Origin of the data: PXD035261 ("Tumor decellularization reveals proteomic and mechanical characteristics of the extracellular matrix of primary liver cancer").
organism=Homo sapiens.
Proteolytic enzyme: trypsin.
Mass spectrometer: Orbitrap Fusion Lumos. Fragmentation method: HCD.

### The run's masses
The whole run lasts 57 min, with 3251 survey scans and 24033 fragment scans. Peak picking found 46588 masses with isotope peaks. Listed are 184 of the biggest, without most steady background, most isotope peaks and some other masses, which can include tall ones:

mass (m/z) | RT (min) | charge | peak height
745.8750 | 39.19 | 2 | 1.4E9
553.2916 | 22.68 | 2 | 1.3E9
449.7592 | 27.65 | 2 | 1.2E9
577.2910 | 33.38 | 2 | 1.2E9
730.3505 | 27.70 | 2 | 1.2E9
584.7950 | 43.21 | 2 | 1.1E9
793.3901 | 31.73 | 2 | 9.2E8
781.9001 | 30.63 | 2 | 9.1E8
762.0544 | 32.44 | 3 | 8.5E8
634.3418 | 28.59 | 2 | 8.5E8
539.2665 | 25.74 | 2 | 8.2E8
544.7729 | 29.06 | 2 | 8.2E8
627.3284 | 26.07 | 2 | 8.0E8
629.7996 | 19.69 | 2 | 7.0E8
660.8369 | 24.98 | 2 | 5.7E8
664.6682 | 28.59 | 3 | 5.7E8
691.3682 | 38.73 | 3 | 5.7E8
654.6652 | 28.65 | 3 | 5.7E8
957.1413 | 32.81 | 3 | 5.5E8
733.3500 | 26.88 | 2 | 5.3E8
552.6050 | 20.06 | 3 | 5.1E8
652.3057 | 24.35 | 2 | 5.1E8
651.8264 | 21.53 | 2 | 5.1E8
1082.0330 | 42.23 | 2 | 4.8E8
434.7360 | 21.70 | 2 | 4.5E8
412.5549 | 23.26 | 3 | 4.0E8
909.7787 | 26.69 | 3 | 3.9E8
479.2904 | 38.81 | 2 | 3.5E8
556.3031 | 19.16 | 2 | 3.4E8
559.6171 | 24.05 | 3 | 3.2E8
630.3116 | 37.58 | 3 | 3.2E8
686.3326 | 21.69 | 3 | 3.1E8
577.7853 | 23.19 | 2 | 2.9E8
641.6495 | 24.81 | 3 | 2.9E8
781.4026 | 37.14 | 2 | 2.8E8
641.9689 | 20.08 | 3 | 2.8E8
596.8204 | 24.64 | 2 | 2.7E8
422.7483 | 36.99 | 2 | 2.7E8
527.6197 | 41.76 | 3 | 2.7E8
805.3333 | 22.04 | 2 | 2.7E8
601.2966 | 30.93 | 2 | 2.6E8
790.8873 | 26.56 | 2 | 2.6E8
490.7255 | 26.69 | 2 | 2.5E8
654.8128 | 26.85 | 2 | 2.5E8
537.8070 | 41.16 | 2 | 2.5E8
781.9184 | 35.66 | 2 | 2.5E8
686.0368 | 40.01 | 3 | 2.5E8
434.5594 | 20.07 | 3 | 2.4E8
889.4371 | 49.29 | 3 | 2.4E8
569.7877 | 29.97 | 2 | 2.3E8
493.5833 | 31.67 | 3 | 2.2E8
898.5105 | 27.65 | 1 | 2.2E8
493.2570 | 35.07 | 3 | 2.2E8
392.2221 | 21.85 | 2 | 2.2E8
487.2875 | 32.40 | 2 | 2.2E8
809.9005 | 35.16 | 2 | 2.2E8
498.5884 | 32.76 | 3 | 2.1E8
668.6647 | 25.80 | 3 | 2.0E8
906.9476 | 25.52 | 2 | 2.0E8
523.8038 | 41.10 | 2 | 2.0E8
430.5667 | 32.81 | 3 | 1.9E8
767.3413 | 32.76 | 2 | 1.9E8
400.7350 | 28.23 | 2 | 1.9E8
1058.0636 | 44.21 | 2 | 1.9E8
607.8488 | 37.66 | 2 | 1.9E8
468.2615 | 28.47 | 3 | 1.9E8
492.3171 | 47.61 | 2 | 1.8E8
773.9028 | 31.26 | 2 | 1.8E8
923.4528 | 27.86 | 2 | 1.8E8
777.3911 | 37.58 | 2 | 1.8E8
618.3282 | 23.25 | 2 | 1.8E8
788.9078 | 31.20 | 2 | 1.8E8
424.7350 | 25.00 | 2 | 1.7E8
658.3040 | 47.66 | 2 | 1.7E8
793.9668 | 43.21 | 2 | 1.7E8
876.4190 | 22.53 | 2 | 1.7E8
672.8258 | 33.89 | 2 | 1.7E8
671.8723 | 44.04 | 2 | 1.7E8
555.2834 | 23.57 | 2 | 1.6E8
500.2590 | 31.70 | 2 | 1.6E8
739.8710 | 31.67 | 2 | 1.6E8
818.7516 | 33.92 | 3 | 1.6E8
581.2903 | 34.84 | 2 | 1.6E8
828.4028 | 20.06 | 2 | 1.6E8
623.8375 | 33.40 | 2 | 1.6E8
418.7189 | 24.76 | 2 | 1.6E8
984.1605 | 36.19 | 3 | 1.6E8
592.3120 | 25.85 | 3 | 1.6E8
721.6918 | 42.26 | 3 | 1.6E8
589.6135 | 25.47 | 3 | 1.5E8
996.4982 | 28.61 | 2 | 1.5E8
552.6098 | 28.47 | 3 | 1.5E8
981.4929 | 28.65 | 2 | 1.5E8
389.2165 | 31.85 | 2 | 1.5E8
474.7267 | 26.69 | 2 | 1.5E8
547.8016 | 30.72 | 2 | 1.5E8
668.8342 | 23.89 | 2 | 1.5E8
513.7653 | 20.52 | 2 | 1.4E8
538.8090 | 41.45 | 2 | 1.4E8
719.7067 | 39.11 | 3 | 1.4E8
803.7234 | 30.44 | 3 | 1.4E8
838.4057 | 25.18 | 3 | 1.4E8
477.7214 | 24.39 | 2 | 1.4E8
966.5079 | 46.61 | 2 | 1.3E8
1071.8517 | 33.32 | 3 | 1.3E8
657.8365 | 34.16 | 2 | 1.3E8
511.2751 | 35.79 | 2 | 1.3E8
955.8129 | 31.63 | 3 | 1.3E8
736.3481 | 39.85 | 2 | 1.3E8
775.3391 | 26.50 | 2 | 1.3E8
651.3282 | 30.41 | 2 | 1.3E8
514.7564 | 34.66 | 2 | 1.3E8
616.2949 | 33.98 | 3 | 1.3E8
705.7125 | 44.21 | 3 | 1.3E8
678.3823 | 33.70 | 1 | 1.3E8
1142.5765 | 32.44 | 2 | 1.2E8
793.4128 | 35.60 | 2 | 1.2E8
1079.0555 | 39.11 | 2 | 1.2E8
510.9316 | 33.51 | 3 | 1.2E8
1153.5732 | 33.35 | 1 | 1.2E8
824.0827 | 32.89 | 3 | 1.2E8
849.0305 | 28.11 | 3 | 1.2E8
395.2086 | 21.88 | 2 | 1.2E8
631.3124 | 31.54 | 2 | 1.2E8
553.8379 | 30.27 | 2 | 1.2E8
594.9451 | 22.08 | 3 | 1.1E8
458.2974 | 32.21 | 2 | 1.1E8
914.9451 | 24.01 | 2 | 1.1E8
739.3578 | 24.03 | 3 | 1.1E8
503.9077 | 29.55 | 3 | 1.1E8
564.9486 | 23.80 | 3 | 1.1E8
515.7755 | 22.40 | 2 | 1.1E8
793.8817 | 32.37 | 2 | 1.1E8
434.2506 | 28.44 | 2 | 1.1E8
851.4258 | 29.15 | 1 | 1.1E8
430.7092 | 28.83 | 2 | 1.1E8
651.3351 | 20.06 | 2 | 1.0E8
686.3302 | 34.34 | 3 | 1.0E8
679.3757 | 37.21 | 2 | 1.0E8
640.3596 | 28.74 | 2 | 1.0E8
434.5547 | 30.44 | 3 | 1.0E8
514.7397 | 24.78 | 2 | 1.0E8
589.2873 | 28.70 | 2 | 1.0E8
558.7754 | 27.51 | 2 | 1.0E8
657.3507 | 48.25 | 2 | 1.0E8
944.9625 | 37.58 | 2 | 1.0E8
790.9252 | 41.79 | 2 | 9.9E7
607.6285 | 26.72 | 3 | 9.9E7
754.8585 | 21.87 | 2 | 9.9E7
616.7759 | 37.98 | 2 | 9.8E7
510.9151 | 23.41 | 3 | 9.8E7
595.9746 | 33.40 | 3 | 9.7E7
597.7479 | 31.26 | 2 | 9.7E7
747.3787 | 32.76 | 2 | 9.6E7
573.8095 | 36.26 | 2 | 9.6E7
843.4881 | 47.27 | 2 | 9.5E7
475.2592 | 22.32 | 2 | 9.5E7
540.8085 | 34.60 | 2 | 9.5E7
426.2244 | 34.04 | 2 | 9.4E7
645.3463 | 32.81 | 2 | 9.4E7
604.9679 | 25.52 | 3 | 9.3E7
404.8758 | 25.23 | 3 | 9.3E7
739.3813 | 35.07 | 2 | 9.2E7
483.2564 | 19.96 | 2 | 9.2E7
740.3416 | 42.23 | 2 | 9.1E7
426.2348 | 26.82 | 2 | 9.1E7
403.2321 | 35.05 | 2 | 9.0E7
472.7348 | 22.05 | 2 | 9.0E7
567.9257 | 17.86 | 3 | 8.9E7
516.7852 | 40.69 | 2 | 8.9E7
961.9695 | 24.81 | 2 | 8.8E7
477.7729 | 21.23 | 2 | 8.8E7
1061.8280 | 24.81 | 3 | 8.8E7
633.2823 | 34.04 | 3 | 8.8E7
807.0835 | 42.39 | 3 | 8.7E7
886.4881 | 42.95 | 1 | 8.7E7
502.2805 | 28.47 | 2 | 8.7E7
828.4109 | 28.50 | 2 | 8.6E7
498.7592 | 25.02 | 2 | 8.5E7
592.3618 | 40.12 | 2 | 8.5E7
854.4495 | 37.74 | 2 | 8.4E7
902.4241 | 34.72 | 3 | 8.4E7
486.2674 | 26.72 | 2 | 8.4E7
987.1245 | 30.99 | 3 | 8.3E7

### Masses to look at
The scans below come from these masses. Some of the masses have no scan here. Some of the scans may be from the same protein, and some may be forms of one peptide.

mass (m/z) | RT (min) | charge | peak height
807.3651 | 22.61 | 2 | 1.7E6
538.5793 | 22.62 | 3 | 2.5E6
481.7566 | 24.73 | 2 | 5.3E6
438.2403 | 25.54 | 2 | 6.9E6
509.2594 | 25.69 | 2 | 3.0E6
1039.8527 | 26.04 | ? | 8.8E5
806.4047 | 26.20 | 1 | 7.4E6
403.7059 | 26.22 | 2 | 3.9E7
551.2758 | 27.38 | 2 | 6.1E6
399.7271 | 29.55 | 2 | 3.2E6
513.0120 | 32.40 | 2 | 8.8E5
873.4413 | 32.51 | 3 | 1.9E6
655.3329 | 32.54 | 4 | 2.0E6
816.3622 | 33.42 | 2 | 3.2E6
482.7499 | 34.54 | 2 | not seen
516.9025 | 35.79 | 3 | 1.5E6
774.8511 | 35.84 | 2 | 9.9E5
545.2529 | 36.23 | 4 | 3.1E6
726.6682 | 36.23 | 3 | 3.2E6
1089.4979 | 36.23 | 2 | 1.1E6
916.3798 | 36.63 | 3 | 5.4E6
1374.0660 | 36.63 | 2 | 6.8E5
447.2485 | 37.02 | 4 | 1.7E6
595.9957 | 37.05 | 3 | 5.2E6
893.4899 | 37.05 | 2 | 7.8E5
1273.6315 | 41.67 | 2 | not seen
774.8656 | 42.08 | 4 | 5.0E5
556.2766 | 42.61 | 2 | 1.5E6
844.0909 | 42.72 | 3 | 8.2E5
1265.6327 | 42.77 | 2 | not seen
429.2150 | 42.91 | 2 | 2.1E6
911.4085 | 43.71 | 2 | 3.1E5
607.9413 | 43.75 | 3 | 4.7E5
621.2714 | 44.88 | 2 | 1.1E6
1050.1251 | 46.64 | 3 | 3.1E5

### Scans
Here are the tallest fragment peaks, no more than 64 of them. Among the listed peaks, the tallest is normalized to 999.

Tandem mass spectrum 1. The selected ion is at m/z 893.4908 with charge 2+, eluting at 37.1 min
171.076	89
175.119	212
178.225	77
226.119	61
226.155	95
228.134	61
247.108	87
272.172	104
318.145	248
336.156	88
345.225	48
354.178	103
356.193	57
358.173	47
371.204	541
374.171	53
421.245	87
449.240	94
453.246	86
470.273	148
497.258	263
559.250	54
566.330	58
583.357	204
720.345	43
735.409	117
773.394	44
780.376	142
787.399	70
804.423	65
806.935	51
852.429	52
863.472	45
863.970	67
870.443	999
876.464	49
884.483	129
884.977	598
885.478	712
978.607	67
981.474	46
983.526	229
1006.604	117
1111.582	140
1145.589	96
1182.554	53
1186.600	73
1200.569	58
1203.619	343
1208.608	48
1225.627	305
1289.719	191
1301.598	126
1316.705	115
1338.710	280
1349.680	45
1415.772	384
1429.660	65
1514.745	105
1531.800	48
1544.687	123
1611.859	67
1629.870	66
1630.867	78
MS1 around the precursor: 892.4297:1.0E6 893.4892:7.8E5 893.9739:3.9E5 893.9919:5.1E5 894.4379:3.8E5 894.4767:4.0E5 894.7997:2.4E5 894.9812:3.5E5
Call: RVDVIPVNLPGEHGQR
How sure: 0.90
Could also be: none close
From: Fibronectin (FN1, P02751)
Peak labels:
- 175.119: y1
- 228.134: int. NL
- 354.178: b3-NH3
- 371.204: b3
- 453.246: b4-NH3
- 470.273: b4
- 497.258: y4
- 566.330: b5-NH3
- 583.357: b5
- 780.376: y7
- 884.483: p-H2O^2
- 884.977: p-NH3^2
- 885.478: p-NH3^2+i
- 978.607: a9
- 1006.604: b9
- 1186.600: y11-NH3
- 1203.619: y11
- 1289.719: b12
- 1316.705: y12
- 1415.772: y13
- 1611.859: b15
- 1629.870: y15
- 1630.867: y15+i

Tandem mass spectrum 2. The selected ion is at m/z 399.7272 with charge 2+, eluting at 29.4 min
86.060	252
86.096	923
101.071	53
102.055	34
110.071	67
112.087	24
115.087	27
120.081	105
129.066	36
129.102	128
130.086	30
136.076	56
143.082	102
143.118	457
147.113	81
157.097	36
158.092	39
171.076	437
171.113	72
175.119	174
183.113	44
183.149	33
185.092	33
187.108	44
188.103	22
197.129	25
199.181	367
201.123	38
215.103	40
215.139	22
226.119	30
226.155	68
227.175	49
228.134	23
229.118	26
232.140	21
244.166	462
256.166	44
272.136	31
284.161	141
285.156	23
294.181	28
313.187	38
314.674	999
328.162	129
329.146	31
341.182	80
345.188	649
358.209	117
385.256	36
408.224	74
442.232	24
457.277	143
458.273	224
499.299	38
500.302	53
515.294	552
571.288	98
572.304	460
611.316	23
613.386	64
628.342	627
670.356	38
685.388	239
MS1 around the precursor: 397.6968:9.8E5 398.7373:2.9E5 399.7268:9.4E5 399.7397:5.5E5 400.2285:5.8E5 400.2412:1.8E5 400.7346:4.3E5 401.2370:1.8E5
Call: TLPWGPK
How sure: 0.60
Could also be: none close
Peak labels:
- 86.096: imm. L/I
- 129.102: y1-H2O
- 130.086: y1-NH3
- 147.113: y1
- 197.129: b2-H2O
- 215.139: b2
- 226.155: y2-H2O
- 244.166: y2
- 284.161: y3-NH3
- 294.181: b3-H2O

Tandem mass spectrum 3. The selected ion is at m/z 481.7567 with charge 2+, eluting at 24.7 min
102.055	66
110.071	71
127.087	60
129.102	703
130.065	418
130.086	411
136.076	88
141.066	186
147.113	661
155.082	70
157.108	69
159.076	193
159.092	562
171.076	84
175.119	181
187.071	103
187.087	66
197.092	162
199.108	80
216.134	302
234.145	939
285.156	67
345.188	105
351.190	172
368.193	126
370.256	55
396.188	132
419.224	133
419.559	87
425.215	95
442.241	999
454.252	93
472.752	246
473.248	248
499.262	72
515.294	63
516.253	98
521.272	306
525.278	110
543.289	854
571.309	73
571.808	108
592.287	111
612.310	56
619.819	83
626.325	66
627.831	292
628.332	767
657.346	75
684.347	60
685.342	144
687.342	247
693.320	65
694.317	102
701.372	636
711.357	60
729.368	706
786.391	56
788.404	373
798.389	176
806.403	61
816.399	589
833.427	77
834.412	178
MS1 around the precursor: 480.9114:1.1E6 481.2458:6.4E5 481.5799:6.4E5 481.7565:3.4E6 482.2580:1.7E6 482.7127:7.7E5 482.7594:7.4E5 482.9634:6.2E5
Call: RIGDTWSK
How sure: 0.99
Could also be: none close
From: Fibronectin (FN1, P02751)
Peak labels:
- 129.102: y1-H2O
- 130.086: y1-NH3
- 147.113: y1
- 159.092: imm. W
- 216.134: y2-H2O
- 234.145: y2
- 425.215: b4-NH3
- 442.241: b4
- 472.752: p-H2O^2
- 473.248: p-NH3^2
- 515.294: a5
- 521.272: y4
- 525.278: b5-H2O
- 543.289: b5
- 693.320: y6
- 701.372: a6
- 711.357: b6-H2O
- 729.368: b6
- 788.404: a7
- 798.389: b7-H2O
- 806.403: y7
- 816.399: b7

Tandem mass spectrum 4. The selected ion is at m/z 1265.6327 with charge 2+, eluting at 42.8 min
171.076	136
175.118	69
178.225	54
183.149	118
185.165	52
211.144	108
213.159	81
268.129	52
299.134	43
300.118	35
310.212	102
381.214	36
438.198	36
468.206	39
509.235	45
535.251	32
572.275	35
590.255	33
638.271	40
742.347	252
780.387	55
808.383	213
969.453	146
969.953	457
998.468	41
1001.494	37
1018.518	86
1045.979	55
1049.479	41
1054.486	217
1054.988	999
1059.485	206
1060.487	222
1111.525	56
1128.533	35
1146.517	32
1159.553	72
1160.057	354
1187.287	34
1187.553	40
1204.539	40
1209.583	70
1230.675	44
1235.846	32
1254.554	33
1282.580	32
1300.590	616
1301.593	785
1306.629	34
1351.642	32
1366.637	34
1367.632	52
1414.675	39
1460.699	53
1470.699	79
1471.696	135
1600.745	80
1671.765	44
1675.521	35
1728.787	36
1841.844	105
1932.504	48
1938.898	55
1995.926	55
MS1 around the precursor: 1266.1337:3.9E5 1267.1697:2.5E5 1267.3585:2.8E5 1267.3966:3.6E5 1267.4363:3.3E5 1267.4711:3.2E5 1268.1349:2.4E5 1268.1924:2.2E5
Call: IVPLP[+15.9949]GPP[+15.9949]GAEGLPGSP[+15.9949]GFP[+15.9949]GPQGDR
How sure: 0.35
Could also be: none close
From: Collagen alpha-1(IV) chain (COL4A1, P02462), if the peptide is right
Peak labels:
- 175.118: y1
- 185.165: a2
- 213.159: b2
- 268.129: int. P[+15.9949]GP
- 310.212: b3
- 381.214: int. PLP[+15.9949]G
- 438.198: int. P[+15.9949]GPP[+15.9949]G
- 468.206: int. PP[+15.9949]GAE
- 509.235: int. P[+15.9949]GPP[+15.9949]GA
- 572.275: y5
- 742.347: y7
- 969.453: y20^2
- 1045.979: y22-NH3^2
- 1054.486: y22^2
- 1059.485: y10
- 1060.487: y10+i
- 1146.517: y11
- 1159.553: y24^2
- 1230.675: b13
- 1282.580: y13-H2O
- 1300.590: y13
- 1301.593: y13+i
- 1470.699: y15
- 1471.696: y15+i

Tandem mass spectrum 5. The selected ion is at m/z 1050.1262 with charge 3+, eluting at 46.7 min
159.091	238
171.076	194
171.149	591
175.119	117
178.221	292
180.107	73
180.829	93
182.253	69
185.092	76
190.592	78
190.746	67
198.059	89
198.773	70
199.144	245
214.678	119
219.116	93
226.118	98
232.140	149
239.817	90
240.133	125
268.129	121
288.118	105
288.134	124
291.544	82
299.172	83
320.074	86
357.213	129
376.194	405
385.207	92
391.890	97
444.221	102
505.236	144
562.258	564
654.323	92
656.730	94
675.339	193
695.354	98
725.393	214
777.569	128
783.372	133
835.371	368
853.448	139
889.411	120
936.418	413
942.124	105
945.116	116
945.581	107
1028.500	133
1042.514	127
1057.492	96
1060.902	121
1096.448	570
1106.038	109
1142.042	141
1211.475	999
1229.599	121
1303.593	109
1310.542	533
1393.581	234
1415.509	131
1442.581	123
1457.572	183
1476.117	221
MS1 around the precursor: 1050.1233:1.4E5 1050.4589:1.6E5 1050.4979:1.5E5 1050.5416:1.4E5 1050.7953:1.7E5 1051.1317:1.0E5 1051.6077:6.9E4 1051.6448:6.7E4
Call: VVGETWEKPYQGWMM[+15.9949]VDC[+57.0215]TC[+57.0215]LGEGSGR
How sure: 0.75
Could also be: VVGETWEKPYQGWM[+15.9949]MVDC[+57.0215]TC[+57.0215]LGEGSGR - 0.10; VVGETWEKP[+15.9949]YQGWMMVDC[+57.0215]TC[+57.0215]LGEGSGR - 0.05
Localization is not certain.
From: Fibronectin (FN1, P02751)
Peak labels (top candidate):
- 159.091: imm. W
- 171.149: a2
- 175.119: y1
- 199.144: b2
- 232.140: y2
- 288.118: int. GET
- 288.134: int. TW
- 357.213: a4
- 376.194: y4
- 385.207: b4
- 444.221: int. WEK
- 505.236: y5
- 562.258: y6
- 654.323: b6-H2O
- 675.339: y7
- 783.372: b7-H2O
- 835.371: y8
- 936.418: y9
- 1096.448: y10
- 1211.475: y11
- 1310.542: y12
- 1393.581: y13-CH4SO
- 1457.572: y13

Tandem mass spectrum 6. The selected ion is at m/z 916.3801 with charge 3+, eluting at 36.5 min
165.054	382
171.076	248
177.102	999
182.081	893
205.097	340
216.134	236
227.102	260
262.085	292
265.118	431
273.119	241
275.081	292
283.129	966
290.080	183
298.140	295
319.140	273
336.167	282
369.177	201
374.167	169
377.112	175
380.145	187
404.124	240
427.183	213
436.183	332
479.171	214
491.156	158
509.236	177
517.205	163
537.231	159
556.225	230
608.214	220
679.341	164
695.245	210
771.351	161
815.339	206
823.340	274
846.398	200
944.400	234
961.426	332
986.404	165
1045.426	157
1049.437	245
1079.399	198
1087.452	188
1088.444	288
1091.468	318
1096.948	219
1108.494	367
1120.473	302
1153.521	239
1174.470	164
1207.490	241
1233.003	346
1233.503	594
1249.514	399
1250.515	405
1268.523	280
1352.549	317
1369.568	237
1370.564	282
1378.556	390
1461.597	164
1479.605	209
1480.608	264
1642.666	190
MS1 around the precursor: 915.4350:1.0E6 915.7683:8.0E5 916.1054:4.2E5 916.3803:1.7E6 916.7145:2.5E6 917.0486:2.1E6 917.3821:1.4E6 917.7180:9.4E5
Call: GFNC[+57.0215]ESKPEAEETC[+57.0215]FDKYTGNTY
How sure: 0.99
Could also be: none close
From: Fibronectin (FN1, P02751)
Peak labels:
- 177.102: a2
- 182.081: y1
- 205.097: b2
- 216.134: int. SK
- 227.102: int. PE
- 262.085: int. TC[+57.0215]
- 265.118: y2-H2O
- 273.119: int. TGN
- 275.081: int. NC[+57.0215]
- 283.129: y2
- 290.080: int. C[+57.0215]E
- 298.140: int. PEA
- 319.140: b3
- 374.167: int. TGNT
- 377.112: int. C[+57.0215]ES
- 380.145: y3-NH3
- 404.124: int. NC[+57.0215]E
- 427.183: int. PEAE
- 436.183: y4-H2O
- 479.171: b4
- 491.156: int. NC[+57.0215]ES
- 537.231: y5-H2O
- 556.225: int. PEAEE
- 608.214: b5
- 695.245: b6
- 823.340: b7
- 846.398: y7
- 944.400: y8-NH3
- 961.426: y8
- 1049.437: b9
- 1088.444: b18-NH3^2
- 1091.468: y9-NH3
- 1096.948: b18^2
- 1108.494: y9
- 1120.473: b10
- 1233.003: b21^2
- 1233.503: b21^2+i
- 1249.514: b11
- 1250.515: y10-H2O
- 1268.523: y10
- 1352.549: y11-NH3
- 1369.568: y11
- 1370.564: y11+i
- 1378.556: b12
- 1461.597: b13-H2O
- 1479.605: b13
- 1480.608: y12-H2O

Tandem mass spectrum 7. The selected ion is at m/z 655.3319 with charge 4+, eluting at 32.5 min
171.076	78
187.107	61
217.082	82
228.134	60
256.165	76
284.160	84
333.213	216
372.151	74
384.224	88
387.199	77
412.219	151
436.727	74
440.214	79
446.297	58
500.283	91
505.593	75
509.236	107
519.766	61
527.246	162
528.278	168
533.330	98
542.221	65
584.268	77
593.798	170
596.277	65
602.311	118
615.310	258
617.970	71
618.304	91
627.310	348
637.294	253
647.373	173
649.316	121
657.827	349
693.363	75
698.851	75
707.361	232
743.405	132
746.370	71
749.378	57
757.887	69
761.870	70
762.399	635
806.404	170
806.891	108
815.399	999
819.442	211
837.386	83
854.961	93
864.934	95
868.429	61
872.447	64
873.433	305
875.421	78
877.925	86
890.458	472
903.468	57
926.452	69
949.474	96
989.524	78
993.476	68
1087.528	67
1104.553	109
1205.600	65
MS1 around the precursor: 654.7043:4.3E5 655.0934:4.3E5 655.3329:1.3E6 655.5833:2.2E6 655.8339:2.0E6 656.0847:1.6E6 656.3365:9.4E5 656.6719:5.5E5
Call: RTEIDKPSQMQVTDVQDNSISVK
How sure: 0.99
Could also be: none close
From: Fibronectin (FN1, P02751)
Peak labels:
- 187.107: int. SV
- 217.082: int. TD
- 228.134: int. QV
- 333.213: y3
- 387.199: b3
- 412.219: b7-NH3^2
- 436.727: y8-H2O^2
- 446.297: y4
- 500.283: b4
- 505.593: b13^3
- 519.766: b9-NH3^2
- 528.278: b9^2
- 533.330: y5
- 593.798: b10^2
- 615.310: b5
- 647.373: y6
- 649.316: b11-NH3^2
- 657.827: b11^2
- 698.851: b12-NH3^2
- 707.361: b12^2
- 743.405: b6
- 749.378: b13-NH3^2
- 757.887: b13^2
- 762.399: y7
- 806.891: b14-NH3^2
- 815.399: b14^2
- 864.934: b15^2
- 872.447: y8-H2O
- 873.433: y8-NH3
- 890.458: y8
- 989.524: y9
- 1087.528: y10-NH3
- 1104.553: y10
- 1205.600: y11

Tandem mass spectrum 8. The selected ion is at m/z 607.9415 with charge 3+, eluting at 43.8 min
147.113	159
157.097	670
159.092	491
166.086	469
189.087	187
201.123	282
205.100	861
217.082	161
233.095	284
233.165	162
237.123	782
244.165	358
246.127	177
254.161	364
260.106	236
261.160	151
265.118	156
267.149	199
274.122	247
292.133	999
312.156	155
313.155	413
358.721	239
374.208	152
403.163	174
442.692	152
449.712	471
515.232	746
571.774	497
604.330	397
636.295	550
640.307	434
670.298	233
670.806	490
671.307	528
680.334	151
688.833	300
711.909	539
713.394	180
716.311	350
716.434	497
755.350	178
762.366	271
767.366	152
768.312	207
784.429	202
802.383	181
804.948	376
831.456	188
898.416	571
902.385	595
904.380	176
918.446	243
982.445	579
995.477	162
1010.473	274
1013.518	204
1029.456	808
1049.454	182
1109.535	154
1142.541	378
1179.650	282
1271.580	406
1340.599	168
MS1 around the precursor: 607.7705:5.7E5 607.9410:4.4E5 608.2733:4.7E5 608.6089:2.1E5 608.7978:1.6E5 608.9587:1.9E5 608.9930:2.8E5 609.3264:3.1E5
Call: RPHETGGYMLEC[+57.0215]VC[+57.0215]L
How sure: 0.99
Could also be: none close
From: Fibronectin (FN1, P02751)
Peak labels:
- 254.161: b2
- 274.122: y2-H2O
- 292.133: y2
- 403.163: int. LEC[+57.0215]
- 449.712: b8^2
- 515.232: b9^2
- 571.774: b10^2
- 636.295: b11^2
- 716.311: b12^2
- 898.416: b8
- 1029.456: b9
- 1142.541: b10
- 1271.580: b11

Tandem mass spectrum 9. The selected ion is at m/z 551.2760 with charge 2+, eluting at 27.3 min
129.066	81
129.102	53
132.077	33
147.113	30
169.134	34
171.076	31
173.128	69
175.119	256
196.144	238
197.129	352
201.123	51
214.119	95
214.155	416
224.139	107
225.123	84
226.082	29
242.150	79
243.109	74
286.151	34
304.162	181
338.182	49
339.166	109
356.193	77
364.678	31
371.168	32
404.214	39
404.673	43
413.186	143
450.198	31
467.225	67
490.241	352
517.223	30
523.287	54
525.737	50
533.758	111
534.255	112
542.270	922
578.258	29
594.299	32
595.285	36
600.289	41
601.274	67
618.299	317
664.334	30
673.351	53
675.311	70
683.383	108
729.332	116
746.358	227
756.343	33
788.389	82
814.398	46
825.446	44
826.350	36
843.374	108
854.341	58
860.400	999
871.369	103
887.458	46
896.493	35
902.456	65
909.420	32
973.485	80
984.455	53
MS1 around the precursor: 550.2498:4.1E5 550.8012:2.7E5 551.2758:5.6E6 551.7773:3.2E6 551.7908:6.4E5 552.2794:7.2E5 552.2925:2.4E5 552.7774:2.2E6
Call: QINQQWER
How sure: 0.99
Could also be: none close
From: Fibronectin (FN1, P02751)
Peak labels:
- 175.119: y1
- 214.155: a2
- 224.139: b2-H2O
- 225.123: b2-NH3
- 242.150: b2
- 243.109: int. NQ
- 286.151: y2-H2O
- 304.162: y2
- 338.182: b3-H2O
- 339.166: b3-NH3
- 356.193: b3
- 364.678: y5-H2O^2
- 371.168: int. NQQ
- 467.225: b4-NH3
- 490.241: y3
- 542.270: p-H2O^2
- 594.299: b5-H2O
- 595.285: b5-NH3
- 600.289: y4-H2O
- 601.274: y4-NH3
- 618.299: y4
- 729.332: y5-NH3
- 746.358: y5
- 843.374: y6-NH3
- 860.400: y6
- 909.420: b7-H2O
- 973.485: y7

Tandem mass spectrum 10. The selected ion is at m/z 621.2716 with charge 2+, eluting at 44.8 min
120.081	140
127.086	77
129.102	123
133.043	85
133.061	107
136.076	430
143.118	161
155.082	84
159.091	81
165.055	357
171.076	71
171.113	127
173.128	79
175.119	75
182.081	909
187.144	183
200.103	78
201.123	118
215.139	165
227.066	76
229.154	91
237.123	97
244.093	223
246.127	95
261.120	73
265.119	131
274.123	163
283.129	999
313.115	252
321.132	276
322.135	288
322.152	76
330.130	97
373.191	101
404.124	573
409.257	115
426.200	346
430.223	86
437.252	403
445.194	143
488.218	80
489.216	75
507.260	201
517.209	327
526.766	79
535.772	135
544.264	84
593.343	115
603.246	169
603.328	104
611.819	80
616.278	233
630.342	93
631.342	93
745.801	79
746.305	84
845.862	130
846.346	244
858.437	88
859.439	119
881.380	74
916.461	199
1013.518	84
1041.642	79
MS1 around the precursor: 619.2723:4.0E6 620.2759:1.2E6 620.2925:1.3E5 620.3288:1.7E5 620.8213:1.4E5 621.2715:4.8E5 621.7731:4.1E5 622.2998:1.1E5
Call: DQC[+57.0215]IVDDITY
How sure: 0.99
Could also be: none close
From: Fibronectin (FN1, P02751)
Peak labels:
- 133.043: imm. C(cam)
- 136.076: imm. Y
- 182.081: y1
- 227.066: b2-NH3
- 244.093: b2
- 265.119: y2-H2O
- 283.129: y2
- 330.130: int. VDD
- 373.191: int. C[+57.0215]IV
- 404.124: b3
- 445.194: int. DDIT
- 488.218: int. C[+57.0215]IVD
- 489.216: a4
- 517.209: b4
- 616.278: b5

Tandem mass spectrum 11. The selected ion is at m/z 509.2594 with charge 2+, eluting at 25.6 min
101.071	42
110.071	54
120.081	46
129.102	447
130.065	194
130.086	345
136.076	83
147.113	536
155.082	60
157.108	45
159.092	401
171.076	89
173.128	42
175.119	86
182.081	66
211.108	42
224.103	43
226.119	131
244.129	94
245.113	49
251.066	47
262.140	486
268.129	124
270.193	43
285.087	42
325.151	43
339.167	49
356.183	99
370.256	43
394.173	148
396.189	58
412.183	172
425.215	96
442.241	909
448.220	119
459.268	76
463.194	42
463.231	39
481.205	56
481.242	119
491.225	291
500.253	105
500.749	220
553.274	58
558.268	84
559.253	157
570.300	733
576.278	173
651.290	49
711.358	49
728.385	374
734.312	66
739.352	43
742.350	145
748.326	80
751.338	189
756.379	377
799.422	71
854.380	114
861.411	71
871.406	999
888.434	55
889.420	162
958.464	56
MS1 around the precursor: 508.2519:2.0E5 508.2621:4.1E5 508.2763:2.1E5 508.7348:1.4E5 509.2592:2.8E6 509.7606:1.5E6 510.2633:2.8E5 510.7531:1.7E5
Call: RIGDQWDK
How sure: 0.99
Could also be: none close
From: Fibronectin (FN1, P02751)
Peak labels:
- 101.071: imm. Q
- 129.102: y1-H2O
- 130.086: y1-NH3
- 147.113: y1
- 159.092: imm. W
- 244.129: y2-H2O
- 245.113: y2-NH3
- 262.140: y2
- 270.193: b2
- 425.215: b4-NH3
- 442.241: b4
- 448.220: y3
- 500.253: p-H2O^2
- 500.749: p-NH3^2
- 553.274: b5-NH3
- 558.268: y4-H2O
- 559.253: y4-NH3
- 570.300: b5
- 576.278: y4
- 728.385: a6
- 739.352: b6-NH3
- 748.326: y6
- 756.379: b6
- 854.380: b7-NH3
- 861.411: y7
- 871.406: b7

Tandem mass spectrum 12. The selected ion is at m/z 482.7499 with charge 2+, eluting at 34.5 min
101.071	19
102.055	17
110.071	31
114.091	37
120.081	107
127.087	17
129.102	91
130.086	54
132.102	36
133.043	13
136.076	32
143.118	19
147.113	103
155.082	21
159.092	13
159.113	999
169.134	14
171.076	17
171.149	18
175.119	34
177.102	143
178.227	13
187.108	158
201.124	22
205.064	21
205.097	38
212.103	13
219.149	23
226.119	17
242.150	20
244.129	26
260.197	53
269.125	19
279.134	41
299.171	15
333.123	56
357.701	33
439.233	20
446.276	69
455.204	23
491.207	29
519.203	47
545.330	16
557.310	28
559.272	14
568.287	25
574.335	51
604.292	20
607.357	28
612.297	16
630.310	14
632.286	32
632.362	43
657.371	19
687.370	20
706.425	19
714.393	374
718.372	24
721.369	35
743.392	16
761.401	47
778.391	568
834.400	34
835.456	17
Call: SVGM[+15.9949]QWLK
How sure: 0.99
Could also be: none close
From: Fibronectin (FN1, P02751)
Peak labels:
- 101.071: imm. Q
- 129.102: y1-H2O
- 130.086: y1-NH3
- 147.113: y1
- 159.092: imm. W
- 159.113: a2
- 187.108: b2
- 205.064: int. GM[+15.9949]
- 226.119: b3-H2O
- 244.129: b3
- 260.197: y2
- 333.123: int. GM[+15.9949]Q
- 439.233: y7^2
- 446.276: y3
- 519.203: int. GM[+15.9949]QW
- 557.310: y4-NH3
- 574.335: y4
- 657.371: y5-CH4SO
- 714.393: y6-CH4SO
- 721.369: y5
- 778.391: y6

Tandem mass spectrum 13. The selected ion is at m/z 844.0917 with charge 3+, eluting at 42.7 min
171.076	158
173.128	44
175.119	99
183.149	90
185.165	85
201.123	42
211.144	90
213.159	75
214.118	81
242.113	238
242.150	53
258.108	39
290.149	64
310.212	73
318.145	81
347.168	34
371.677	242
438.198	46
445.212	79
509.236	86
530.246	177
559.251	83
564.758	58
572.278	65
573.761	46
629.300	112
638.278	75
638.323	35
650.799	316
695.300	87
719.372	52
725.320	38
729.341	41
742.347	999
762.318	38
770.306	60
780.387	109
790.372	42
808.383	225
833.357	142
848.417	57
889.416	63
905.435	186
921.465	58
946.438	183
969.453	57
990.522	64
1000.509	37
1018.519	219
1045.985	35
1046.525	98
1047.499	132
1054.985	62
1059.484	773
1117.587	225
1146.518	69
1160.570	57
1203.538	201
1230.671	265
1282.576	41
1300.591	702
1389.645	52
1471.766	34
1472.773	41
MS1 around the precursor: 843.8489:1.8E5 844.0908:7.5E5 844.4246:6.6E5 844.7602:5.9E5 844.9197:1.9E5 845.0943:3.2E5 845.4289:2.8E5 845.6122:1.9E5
Call: IVPLP[+15.9949]GPP[+15.9949]GAEGLPGSP[+15.9949]GFP[+15.9949]GPQGDR
How sure: 0.70
Could also be: none close
From: Collagen alpha-1(IV) chain (COL4A1, P02462), if the peptide is right
Peak labels:
- 171.076: int. P[+15.9949]G
- 175.119: y1
- 183.149: int. PL-CO
- 185.165: a2
- 211.144: int. PL
- 213.159: b2
- 242.113: int. P[+15.9949]GA
- 258.108: int. GAE
- 290.149: y2
- 310.212: b3
- 318.145: int. P[+15.9949]GF
- 347.168: y3
- 371.677: y7^2
- 438.198: int. P[+15.9949]GPP[+15.9949]G
- 445.212: y8^2
- 509.236: int. P[+15.9949]GPP[+15.9949]GA
- 530.246: y10^2
- 559.251: int. PGSP[+15.9949]GF
- 564.758: y11-H2O^2
- 572.278: y5
- 573.761: y11^2
- 629.300: y6
- 650.799: y13^2
- 725.320: y7-NH3
- 742.347: y7
- 889.416: y8
- 946.438: y9
- 969.453: y20^2
- 1059.484: y10
- 1117.587: b12
- 1146.518: y11
- 1203.538: y12
- 1230.671: b13
- 1282.576: y13-H2O
- 1300.591: y13
- 1471.766: b16
- 1472.773: b16+i

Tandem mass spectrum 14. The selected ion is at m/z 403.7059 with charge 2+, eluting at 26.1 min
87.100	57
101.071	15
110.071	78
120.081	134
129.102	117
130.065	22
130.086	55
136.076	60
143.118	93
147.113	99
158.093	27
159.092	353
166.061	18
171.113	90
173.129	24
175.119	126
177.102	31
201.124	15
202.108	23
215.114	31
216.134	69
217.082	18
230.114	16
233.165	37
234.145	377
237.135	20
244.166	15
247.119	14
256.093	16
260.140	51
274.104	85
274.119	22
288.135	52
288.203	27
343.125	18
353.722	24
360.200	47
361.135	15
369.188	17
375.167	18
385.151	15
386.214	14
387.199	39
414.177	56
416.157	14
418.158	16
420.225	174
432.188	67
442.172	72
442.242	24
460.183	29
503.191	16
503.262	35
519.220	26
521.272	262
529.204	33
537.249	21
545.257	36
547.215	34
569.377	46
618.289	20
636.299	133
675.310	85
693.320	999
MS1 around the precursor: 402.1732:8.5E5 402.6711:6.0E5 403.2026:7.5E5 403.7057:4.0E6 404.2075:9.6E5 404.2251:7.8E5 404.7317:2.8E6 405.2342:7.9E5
Relative to scan 3, the neutral mass is about 156.10 Da lighter. Shared peaks include that scan's y1, y2, y4 and y6.
Call: IGDTWSK
How sure: 0.99
Could also be: none close
From: Fibronectin (FN1, P02751)
Peak labels:
- 129.102: y1-H2O
- 130.086: y1-NH3
- 143.118: a2
- 147.113: y1
- 159.092: imm. W
- 171.113: b2
- 216.134: y2-H2O
- 217.082: int. DT
- 234.145: y2
- 256.093: int. GDT-H2O
- 260.140: int. TW-CO
- 274.104: int. GDT
- 274.119: int. WS
- 288.135: int. TW
- 375.167: int. TWS
- 420.225: y3
- 460.183: int. GDTW
- 503.262: y4-H2O
- 521.272: y4
- 618.289: y5-H2O
- 636.299: y5
- 675.310: y6-H2O
- 693.320: y6

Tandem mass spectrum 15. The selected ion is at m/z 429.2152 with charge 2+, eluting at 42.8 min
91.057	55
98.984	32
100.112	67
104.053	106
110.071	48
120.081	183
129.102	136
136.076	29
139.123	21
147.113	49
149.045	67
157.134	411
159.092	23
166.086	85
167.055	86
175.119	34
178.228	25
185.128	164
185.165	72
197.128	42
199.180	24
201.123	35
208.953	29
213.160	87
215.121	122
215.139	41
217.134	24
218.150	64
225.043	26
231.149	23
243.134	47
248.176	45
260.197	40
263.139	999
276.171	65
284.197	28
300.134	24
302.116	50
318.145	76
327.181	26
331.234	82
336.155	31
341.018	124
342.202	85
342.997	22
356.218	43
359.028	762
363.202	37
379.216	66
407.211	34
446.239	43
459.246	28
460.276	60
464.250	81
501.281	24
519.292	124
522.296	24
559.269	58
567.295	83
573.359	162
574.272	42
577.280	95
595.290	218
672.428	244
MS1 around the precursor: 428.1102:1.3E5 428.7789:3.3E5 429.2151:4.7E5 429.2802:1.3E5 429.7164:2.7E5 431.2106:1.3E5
Call: KFSTMPF
How sure: 0.95
Could also be: none close
From: Collagen alpha-1(IV) chain (COL4A1, P02462)
Peak labels:
- 104.053: imm. M
- 120.081: imm. F
- 166.086: y1
- 248.176: a2
- 263.139: y2
- 276.171: b2
- 318.145: int. FST-H2O
- 336.155: int. FST
- 363.202: b3
- 446.239: b4-H2O
- 464.250: b4
- 567.295: a5
- 577.280: b5-H2O
- 595.290: b5

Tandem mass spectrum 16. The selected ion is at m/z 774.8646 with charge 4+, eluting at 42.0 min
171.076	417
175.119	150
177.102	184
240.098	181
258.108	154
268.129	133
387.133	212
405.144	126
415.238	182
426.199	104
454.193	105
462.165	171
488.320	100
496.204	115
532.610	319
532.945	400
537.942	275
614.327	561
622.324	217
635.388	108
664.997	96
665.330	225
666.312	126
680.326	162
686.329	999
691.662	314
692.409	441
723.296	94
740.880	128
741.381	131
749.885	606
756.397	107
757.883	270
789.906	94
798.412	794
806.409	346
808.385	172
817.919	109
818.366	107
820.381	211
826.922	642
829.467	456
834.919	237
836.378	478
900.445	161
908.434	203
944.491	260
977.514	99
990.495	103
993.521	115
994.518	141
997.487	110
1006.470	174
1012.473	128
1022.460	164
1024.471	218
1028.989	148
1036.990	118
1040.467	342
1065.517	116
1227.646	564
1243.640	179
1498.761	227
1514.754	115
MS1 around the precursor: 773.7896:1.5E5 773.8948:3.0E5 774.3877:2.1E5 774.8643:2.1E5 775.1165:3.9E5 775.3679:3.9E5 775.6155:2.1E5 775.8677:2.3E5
Call: GFP[+15.9949]GPP[+15.9949]GP[+15.9949]DGLP[+15.9949]GSM[+15.9949]GPP[+15.9949]GTPSVDHGFLVTR
How sure: 0.15
Could also be: GFP[+15.9949]GP[+15.9949]P[+15.9949]GPDGLP[+15.9949]GSM[+15.9949]GPP[+15.9949]GTPSVDHGFLVTR - 0.15
Localization is not certain.
From: Collagen alpha-1(IV) chain (COL4A1, P02462), if the peptide is right
Peak labels (top candidate):
- 171.076: int. P[+15.9949]G
- 175.119: y1
- 177.102: a2
- 240.098: int. P[+15.9949]GS-H2O
- 258.108: int. P[+15.9949]GS
- 268.129: int. P[+15.9949]GP
- 405.144: int. P[+15.9949]GSM[+15.9949]
- 415.238: y7^2
- 462.165: int. P[+15.9949]GSM[+15.9949]G
- 488.320: y4
- 496.204: int. PP[+15.9949]GP[+15.9949]D
- 532.610: y15^3
- 532.945: y15^3+i
- 614.327: y11^2
- 635.388: y5
- 686.329: y20^3
- 692.409: y6
- 740.880: y14-H2O^2
- 741.381: y14-H2O^2+i
- 749.885: y14^2
- 789.906: y15-NH3^2
- 798.412: y15^2
- 817.919: y16-H2O^2
- 826.922: y16^2
- 829.467: y7
- 900.445: y17^2
- 944.491: y8
- 1012.473: a11
- 1022.460: b11-H2O
- 1028.989: y20^2
- 1040.467: b11
- 1227.646: y11
- 1498.761: y14

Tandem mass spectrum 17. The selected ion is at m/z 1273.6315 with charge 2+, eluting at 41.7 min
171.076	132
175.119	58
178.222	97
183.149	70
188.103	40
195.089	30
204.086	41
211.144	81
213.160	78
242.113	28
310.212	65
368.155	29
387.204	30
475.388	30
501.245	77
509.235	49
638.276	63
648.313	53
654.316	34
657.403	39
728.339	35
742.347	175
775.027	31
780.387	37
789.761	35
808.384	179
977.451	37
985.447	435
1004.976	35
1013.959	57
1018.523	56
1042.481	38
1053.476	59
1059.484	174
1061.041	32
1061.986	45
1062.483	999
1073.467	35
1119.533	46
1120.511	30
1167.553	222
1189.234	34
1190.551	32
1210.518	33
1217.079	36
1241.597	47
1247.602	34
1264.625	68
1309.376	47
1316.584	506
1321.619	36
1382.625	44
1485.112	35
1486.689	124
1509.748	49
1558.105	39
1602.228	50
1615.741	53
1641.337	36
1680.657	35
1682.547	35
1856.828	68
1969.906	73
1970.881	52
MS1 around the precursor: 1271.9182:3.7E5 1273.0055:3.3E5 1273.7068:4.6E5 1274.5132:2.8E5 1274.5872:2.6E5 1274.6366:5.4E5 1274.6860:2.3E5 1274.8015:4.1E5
Call: IVPLPGP[+15.9949]P[+15.9949]GAEGLP[+15.9949]GSP[+15.9949]GFP[+15.9949]GPQGDR
How sure: 0.55
Could also be: IVPLP[+15.9949]GPP[+15.9949]GAEGLP[+15.9949]GSP[+15.9949]GFP[+15.9949]GPQGDR - 0.15
Localization is not certain.
From: Collagen alpha-1(IV) chain (COL4A1, P02462), if the peptide is right
Peak labels (top candidate):
- 171.076: int. GP[+15.9949]
- 175.119: y1
- 183.149: int. PL-CO
- 211.144: int. PL
- 213.160: b2
- 242.113: int. P[+15.9949]GA
- 310.212: b3
- 509.235: int. PGP[+15.9949]P[+15.9949]GA
- 742.347: y7
- 985.447: y20^2
- 1013.959: y21^2
- 1053.476: y22-H2O^2
- 1059.484: y10
- 1062.483: y22^2
- 1167.553: y24^2
- 1217.079: y25^2
- 1264.625: p-H2O^2
- 1316.584: y13
- 1486.689: y15
- 1615.741: y16
- 1856.828: y19

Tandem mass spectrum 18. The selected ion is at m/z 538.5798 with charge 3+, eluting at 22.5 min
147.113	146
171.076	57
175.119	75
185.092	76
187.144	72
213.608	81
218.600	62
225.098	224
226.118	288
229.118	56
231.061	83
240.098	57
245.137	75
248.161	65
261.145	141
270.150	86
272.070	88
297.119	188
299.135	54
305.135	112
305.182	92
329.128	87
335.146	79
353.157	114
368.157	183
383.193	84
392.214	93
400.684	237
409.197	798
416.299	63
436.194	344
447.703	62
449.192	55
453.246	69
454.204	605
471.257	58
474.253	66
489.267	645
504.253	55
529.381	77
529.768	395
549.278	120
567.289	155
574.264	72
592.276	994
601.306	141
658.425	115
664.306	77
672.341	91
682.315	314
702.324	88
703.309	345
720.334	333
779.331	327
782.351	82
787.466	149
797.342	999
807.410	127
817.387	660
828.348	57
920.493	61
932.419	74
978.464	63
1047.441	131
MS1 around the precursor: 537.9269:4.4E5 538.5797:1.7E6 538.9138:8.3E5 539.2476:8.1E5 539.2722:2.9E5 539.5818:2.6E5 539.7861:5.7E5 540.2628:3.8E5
Call: HSQTIDDPQCPSGTK
How sure: 0.99
Could also be: none close
From: Collagen alpha-1(IV) chain (COL4A1, P02462)
Peak labels:
- 147.113: y1
- 185.092: int. PS
- 218.600: b4-H2O^2
- 225.098: b2
- 226.118: int. PQ
- 229.118: int. ID
- 231.061: int. DD
- 245.137: y5^2
- 248.161: y2
- 305.182: y3
- 329.128: int. PQC
- 335.146: b3-H2O
- 353.157: b3
- 392.214: y4
- 400.684: y8-NH3^2
- 409.197: y8^2
- 436.194: b4-H2O
- 447.703: b8^2
- 454.204: b4
- 471.257: y5-H2O
- 489.267: y5
- 549.278: b5-H2O
- 567.289: b5
- 574.264: y6-H2O
- 592.276: y6
- 664.306: b6-H2O
- 682.315: b6
- 702.324: y7-H2O
- 703.309: y7-NH3
- 720.334: y7
- 779.331: b7-H2O
- 797.342: b7
- 817.387: y8
- 932.419: y9
- 1047.441: y10

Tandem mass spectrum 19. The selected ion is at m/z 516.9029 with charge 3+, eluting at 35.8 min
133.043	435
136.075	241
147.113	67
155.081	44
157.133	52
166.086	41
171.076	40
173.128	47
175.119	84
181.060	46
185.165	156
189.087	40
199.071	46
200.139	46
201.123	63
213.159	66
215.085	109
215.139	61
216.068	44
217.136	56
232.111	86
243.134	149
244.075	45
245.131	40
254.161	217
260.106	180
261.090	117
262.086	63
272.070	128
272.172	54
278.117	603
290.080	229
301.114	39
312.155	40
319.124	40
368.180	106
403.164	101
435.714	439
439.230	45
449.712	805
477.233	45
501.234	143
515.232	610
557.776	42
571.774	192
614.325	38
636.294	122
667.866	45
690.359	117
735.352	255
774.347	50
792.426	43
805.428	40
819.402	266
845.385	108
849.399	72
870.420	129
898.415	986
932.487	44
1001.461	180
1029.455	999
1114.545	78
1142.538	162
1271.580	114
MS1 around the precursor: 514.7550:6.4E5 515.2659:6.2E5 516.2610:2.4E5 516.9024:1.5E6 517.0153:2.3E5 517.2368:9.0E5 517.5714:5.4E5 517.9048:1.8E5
Compared with scan 8, this peptide measures about 273.12 Da lighter. Shared peaks include that scan's b8, b8^2, b9, b9^2, b10, b10^2, b11 and b11^2.
Call: RPHETGGYMLEC[+57.0215]V
How sure: 0.98
Could also be: none close
From: Fibronectin (FN1, P02751)
Peak labels:
- 133.043: imm. C(cam)
- 136.075: imm. Y
- 215.139: int. LE-CO
- 217.136: int. ML-CO
- 243.134: int. LE
- 245.131: int. ML
- 254.161: b2
- 260.106: y2-H2O
- 262.086: int. EC[+57.0215]-CO
- 272.070: int. EC[+57.0215]-H2O
- 278.117: y2
- 290.080: int. EC[+57.0215]
- 368.180: b7^2
- 403.164: int. LEC[+57.0215]
- 449.712: b8^2
- 515.232: b9^2
- 571.774: b10^2
- 636.294: b11^2
- 735.352: b7
- 870.420: a8
- 898.415: b8
- 1001.461: a9
- 1029.455: b9
- 1114.545: a10
- 1142.538: b10
- 1271.580: b11

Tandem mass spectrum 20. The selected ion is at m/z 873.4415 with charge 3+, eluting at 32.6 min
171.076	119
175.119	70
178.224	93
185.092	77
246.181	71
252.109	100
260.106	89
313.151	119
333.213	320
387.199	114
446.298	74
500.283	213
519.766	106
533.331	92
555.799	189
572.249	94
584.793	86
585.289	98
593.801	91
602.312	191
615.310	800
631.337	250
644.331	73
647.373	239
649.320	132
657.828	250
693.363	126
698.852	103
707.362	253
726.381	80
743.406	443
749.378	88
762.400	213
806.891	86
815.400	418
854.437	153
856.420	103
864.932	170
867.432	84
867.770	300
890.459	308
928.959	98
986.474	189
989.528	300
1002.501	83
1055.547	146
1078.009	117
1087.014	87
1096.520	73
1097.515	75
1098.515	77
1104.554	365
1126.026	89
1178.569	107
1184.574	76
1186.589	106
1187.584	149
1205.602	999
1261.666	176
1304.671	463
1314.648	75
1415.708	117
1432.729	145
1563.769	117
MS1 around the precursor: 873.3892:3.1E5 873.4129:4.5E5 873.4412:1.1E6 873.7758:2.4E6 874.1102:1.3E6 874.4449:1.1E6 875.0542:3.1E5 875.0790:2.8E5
Same neutral mass as scan 7, in a different charge state and at about the same time. The peaks in common include scan 7's y4, y5, y6, y7, y8, y9, y10 and y11.
Call: RTEIDKPSQMQVTDVQDNSISVK
How sure: 0.99
Could also be: none close
From: Fibronectin (FN1, P02751)
Peak labels:
- 185.092: int. PS
- 246.181: y2
- 260.106: int. QM
- 313.151: int. PSQ
- 333.213: y3
- 387.199: b3
- 446.298: y4
- 500.283: b4
- 519.766: b9-NH3^2
- 533.331: y5
- 572.249: int. PSQMQ
- 584.793: b10-H2O^2
- 585.289: b10-NH3^2
- 593.801: b10^2
- 615.310: b5
- 644.331: y12-NH3^2
- 647.373: y6
- 649.320: b11-NH3^2
- 657.828: b11^2
- 698.852: b12-NH3^2
- 707.362: b12^2
- 726.381: b6-NH3
- 743.406: b6
- 749.378: b13-NH3^2
- 762.400: y7
- 806.891: b14-NH3^2
- 815.400: b14^2
- 856.420: b15-NH3^2
- 864.932: b15^2
- 867.432: p-H2O^3
- 867.770: p-NH3^3
- 890.459: y8
- 928.959: b16^2
- 986.474: b17^2
- 989.528: y9
- 1002.501: y18^2
- 1055.547: b9
- 1078.009: b19-H2O^2
- 1087.014: b19^2
- 1104.554: y10
- 1178.569: b21-NH3^2
- 1186.589: b10
- 1187.584: y11-H2O
- 1205.602: y11
- 1304.671: y12
- 1314.648: b11
- 1415.708: y13-NH3
- 1432.729: y13
- 1563.769: y14

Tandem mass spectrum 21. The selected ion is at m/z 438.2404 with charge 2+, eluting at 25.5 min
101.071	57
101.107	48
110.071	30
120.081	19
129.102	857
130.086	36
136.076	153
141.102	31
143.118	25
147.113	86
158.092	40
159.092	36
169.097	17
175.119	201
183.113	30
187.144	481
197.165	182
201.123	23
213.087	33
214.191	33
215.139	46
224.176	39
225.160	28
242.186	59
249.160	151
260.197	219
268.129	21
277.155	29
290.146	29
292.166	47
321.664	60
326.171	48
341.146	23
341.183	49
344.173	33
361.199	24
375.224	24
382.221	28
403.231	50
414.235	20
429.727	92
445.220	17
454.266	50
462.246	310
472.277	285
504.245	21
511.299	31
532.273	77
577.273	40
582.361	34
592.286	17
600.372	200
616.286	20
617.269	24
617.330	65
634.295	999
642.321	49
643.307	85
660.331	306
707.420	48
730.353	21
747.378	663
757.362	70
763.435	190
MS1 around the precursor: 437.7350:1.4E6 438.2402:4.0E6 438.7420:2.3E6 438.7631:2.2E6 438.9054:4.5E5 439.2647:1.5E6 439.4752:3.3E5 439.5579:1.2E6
Call: KIGDTWR
How sure: 0.99
Could also be: none close
From: Fibronectin (FN1, P02751)
Peak labels:
- 101.107: a1
- 158.092: y1-NH3
- 159.092: imm. W
- 175.119: y1
- 214.191: a2
- 224.176: b2-H2O
- 225.160: b2-NH3
- 242.186: b2
- 344.173: y2-NH3
- 361.199: y2
- 414.235: b4
- 429.727: p-NH3^2
- 445.220: y3-NH3
- 462.246: y3
- 577.273: y4
- 616.286: y5-H2O
- 617.269: y5-NH3
- 634.295: y5
- 730.353: y6-NH3
- 747.378: y6

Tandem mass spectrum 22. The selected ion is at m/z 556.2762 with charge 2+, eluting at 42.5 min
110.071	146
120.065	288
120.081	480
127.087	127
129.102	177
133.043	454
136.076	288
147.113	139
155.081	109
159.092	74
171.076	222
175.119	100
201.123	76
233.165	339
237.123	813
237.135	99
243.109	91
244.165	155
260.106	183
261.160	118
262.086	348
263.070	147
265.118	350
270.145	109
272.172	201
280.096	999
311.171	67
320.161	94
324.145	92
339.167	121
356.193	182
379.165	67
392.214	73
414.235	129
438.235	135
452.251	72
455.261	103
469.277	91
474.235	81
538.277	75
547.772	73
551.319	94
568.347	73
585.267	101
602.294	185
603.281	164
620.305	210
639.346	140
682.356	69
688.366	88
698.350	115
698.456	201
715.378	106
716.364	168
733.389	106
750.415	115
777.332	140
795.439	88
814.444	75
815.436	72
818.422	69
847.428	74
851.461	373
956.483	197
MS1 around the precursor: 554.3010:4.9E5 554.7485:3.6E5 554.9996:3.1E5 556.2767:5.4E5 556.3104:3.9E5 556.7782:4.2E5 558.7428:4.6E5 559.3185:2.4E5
Call: TYLGNALVC[+57.0215]T
How sure: 0.99
Could also be: none close
From: Fibronectin (FN1, P02751)
Peak labels:
- 120.065: y1
- 133.043: imm. C(cam)
- 136.076: imm. Y
- 237.123: a2
- 243.109: int. GNA
- 260.106: int. VC[+57.0215]
- 262.086: y2-H2O
- 265.118: b2
- 280.096: y2
- 356.193: int. LGNA
- 379.165: y3
- 474.235: y4-H2O
- 602.294: b6-H2O
- 603.281: b6-NH3
- 620.305: b6
- 715.378: b7-H2O
- 716.364: b7-NH3
- 733.389: b7
- 814.444: b8-H2O
- 815.436: b8-NH3
- 847.428: y8

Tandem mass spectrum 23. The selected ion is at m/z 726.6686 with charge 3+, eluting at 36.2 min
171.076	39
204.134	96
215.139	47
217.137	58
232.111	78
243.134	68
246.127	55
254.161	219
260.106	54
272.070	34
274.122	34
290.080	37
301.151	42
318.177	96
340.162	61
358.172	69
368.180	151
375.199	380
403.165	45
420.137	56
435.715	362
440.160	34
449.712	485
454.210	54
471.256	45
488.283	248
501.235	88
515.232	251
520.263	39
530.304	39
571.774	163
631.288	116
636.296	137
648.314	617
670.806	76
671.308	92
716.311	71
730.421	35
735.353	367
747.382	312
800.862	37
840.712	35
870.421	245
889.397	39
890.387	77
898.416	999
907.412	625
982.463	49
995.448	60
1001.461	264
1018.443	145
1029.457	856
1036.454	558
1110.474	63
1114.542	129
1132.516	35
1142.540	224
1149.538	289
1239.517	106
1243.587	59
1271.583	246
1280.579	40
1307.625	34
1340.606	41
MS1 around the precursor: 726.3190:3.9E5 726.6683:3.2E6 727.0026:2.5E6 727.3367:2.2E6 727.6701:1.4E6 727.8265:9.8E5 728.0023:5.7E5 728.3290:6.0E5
Compared with scan 8, the neutral mass is about 356.18 Da heavier. Recurring here: that scan's b8^2, b9, b9^2, b10, b10^2, b11, b11^2 and b12^2. Shifted by that mass: that scan's y2 to 648.314 (y6 here).
Call: RPHETGGYMLEC[+57.0215]VC[+57.0215]LGNGK
How sure: 0.99
Could also be: none close
From: Fibronectin (FN1, P02751)
Peak labels:
- 204.134: y2
- 215.139: int. LE-CO
- 232.111: int. C[+57.0215]V-CO
- 243.134: int. LE
- 246.127: int. C[+57.0215]L-CO
- 254.161: b2
- 260.106: int. C[+57.0215]V
- 272.070: int. EC[+57.0215]-H2O
- 274.122: int. C[+57.0215]L
- 290.080: int. EC[+57.0215]
- 301.151: y3-NH3
- 318.177: y3
- 358.172: y4-NH3
- 368.180: b7^2
- 375.199: y4
- 403.165: int. LEC[+57.0215]
- 420.137: int. C[+57.0215]VC[+57.0215]
- 449.712: b8^2
- 454.210: y8^2
- 471.256: y5-NH3
- 488.283: y5
- 515.232: b9^2
- 520.263: b4
- 571.774: b10^2
- 631.288: y6-NH3
- 636.296: b11^2
- 648.314: y6
- 716.311: b12^2
- 735.353: b7
- 747.382: y7
- 870.421: a8
- 890.387: y8-NH3
- 898.416: b8
- 907.412: y8
- 1001.461: a9
- 1018.443: y9-H2O
- 1029.457: b9
- 1036.454: y9
- 1114.542: a10
- 1132.516: y10-NH3
- 1142.540: b10
- 1149.538: y10
- 1243.587: a11
- 1271.583: b11
- 1280.579: y11

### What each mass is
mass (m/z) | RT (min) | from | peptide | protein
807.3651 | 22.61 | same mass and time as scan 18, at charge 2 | HSQTIDDPQCPSGTK | COL4A1
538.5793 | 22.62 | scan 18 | HSQTIDDPQCPSGTK | COL4A1
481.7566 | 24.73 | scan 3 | RIGDTWSK | FN1
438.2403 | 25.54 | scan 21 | KIGDTWR | FN1
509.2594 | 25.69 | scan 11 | RIGDQWDK | FN1
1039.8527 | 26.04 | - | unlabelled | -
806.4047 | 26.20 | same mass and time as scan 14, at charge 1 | IGDTWSK | FN1
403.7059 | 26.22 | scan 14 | IGDTWSK | FN1
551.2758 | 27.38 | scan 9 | QINQQWER | FN1
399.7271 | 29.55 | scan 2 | TLPWGPK (uncertain) | -
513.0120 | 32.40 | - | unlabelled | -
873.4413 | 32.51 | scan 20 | RTEIDKPSQMQVTDVQDNSISVK | FN1
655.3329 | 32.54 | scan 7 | RTEIDKPSQMQVTDVQDNSISVK | FN1
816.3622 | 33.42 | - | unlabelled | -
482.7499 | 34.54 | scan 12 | SVGM[+15.9949]QWLK | FN1
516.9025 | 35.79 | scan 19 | RPHETGGYMLEC[+57.0215]V | FN1
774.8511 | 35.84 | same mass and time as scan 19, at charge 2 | RPHETGGYMLEC[+57.0215]V | FN1
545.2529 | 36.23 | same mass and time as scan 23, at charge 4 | RPHETGGYMLEC[+57.0215]VC[+57.0215]LGNGK | FN1
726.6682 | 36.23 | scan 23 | RPHETGGYMLEC[+57.0215]VC[+57.0215]LGNGK | FN1
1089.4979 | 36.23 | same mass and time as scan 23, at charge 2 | RPHETGGYMLEC[+57.0215]VC[+57.0215]LGNGK | FN1
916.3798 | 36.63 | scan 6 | GFNC[+57.0215]ESKPEAEETC[+57.0215]FDKYTGNTY | FN1
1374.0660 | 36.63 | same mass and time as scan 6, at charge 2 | GFNC[+57.0215]ESKPEAEETC[+57.0215]FDKYTGNTY | FN1
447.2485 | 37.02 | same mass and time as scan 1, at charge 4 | RVDVIPVNLPGEHGQR | FN1
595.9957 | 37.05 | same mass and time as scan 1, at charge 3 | RVDVIPVNLPGEHGQR | FN1
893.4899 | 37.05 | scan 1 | RVDVIPVNLPGEHGQR | FN1
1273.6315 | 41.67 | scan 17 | IVPLPGP[+15.9949]P[+15.9949]GAEGLP[+15.9949]GSP[+15.9949]GFP[+15.9949]GPQGDR (uncertain) | COL4A1, if the peptide is right
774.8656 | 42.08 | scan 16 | GFP[+15.9949]GPP[+15.9949]GP[+15.9949]DGLP[+15.9949]GSM[+15.9949]GPP[+15.9949]GTPSVDHGFLVTR (only a guess) | COL4A1, if the peptide is right
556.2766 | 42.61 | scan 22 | TYLGNALVC[+57.0215]T | FN1
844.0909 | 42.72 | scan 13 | IVPLP[+15.9949]GPP[+15.9949]GAEGLPGSP[+15.9949]GFP[+15.9949]GPQGDR (uncertain) | COL4A1, if the peptide is right
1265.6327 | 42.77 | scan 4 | IVPLP[+15.9949]GPP[+15.9949]GAEGLPGSP[+15.9949]GFP[+15.9949]GPQGDR (only a guess) | COL4A1, if the peptide is right
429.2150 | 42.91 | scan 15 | KFSTMPF | COL4A1
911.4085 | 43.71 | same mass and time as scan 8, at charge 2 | RPHETGGYMLEC[+57.0215]VC[+57.0215]L | FN1
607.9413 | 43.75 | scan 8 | RPHETGGYMLEC[+57.0215]VC[+57.0215]L | FN1
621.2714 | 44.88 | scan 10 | DQC[+57.0215]IVDDITY | FN1
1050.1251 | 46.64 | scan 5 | VVGETWEKPYQGWMM[+15.9949]VDC[+57.0215]TC[+57.0215]LGEGSGR (site uncertain) | FN1

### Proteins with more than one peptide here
- Scans 1, 3, 5, 6, 7, 8, 9, 10, 11, 12, 14, 19, 20, 21, 22 and 23: 15 peptides of Fibronectin (FN1, P02751). These scans cover residues 60-77, 84-106, 149-174, 196-222, 241-248, 317-324, 479-486, 516-525, 938-953 and 1630-1652 of its 2477 residues.
- Scans 15 and 18: 2 peptides of Collagen alpha-1(IV) chain (COL4A1, P02462). These scans cover residues 1451-1465 and 1496-1502 of its 1669 residues. Scans 4, 13, 16 and 17 may belong here too.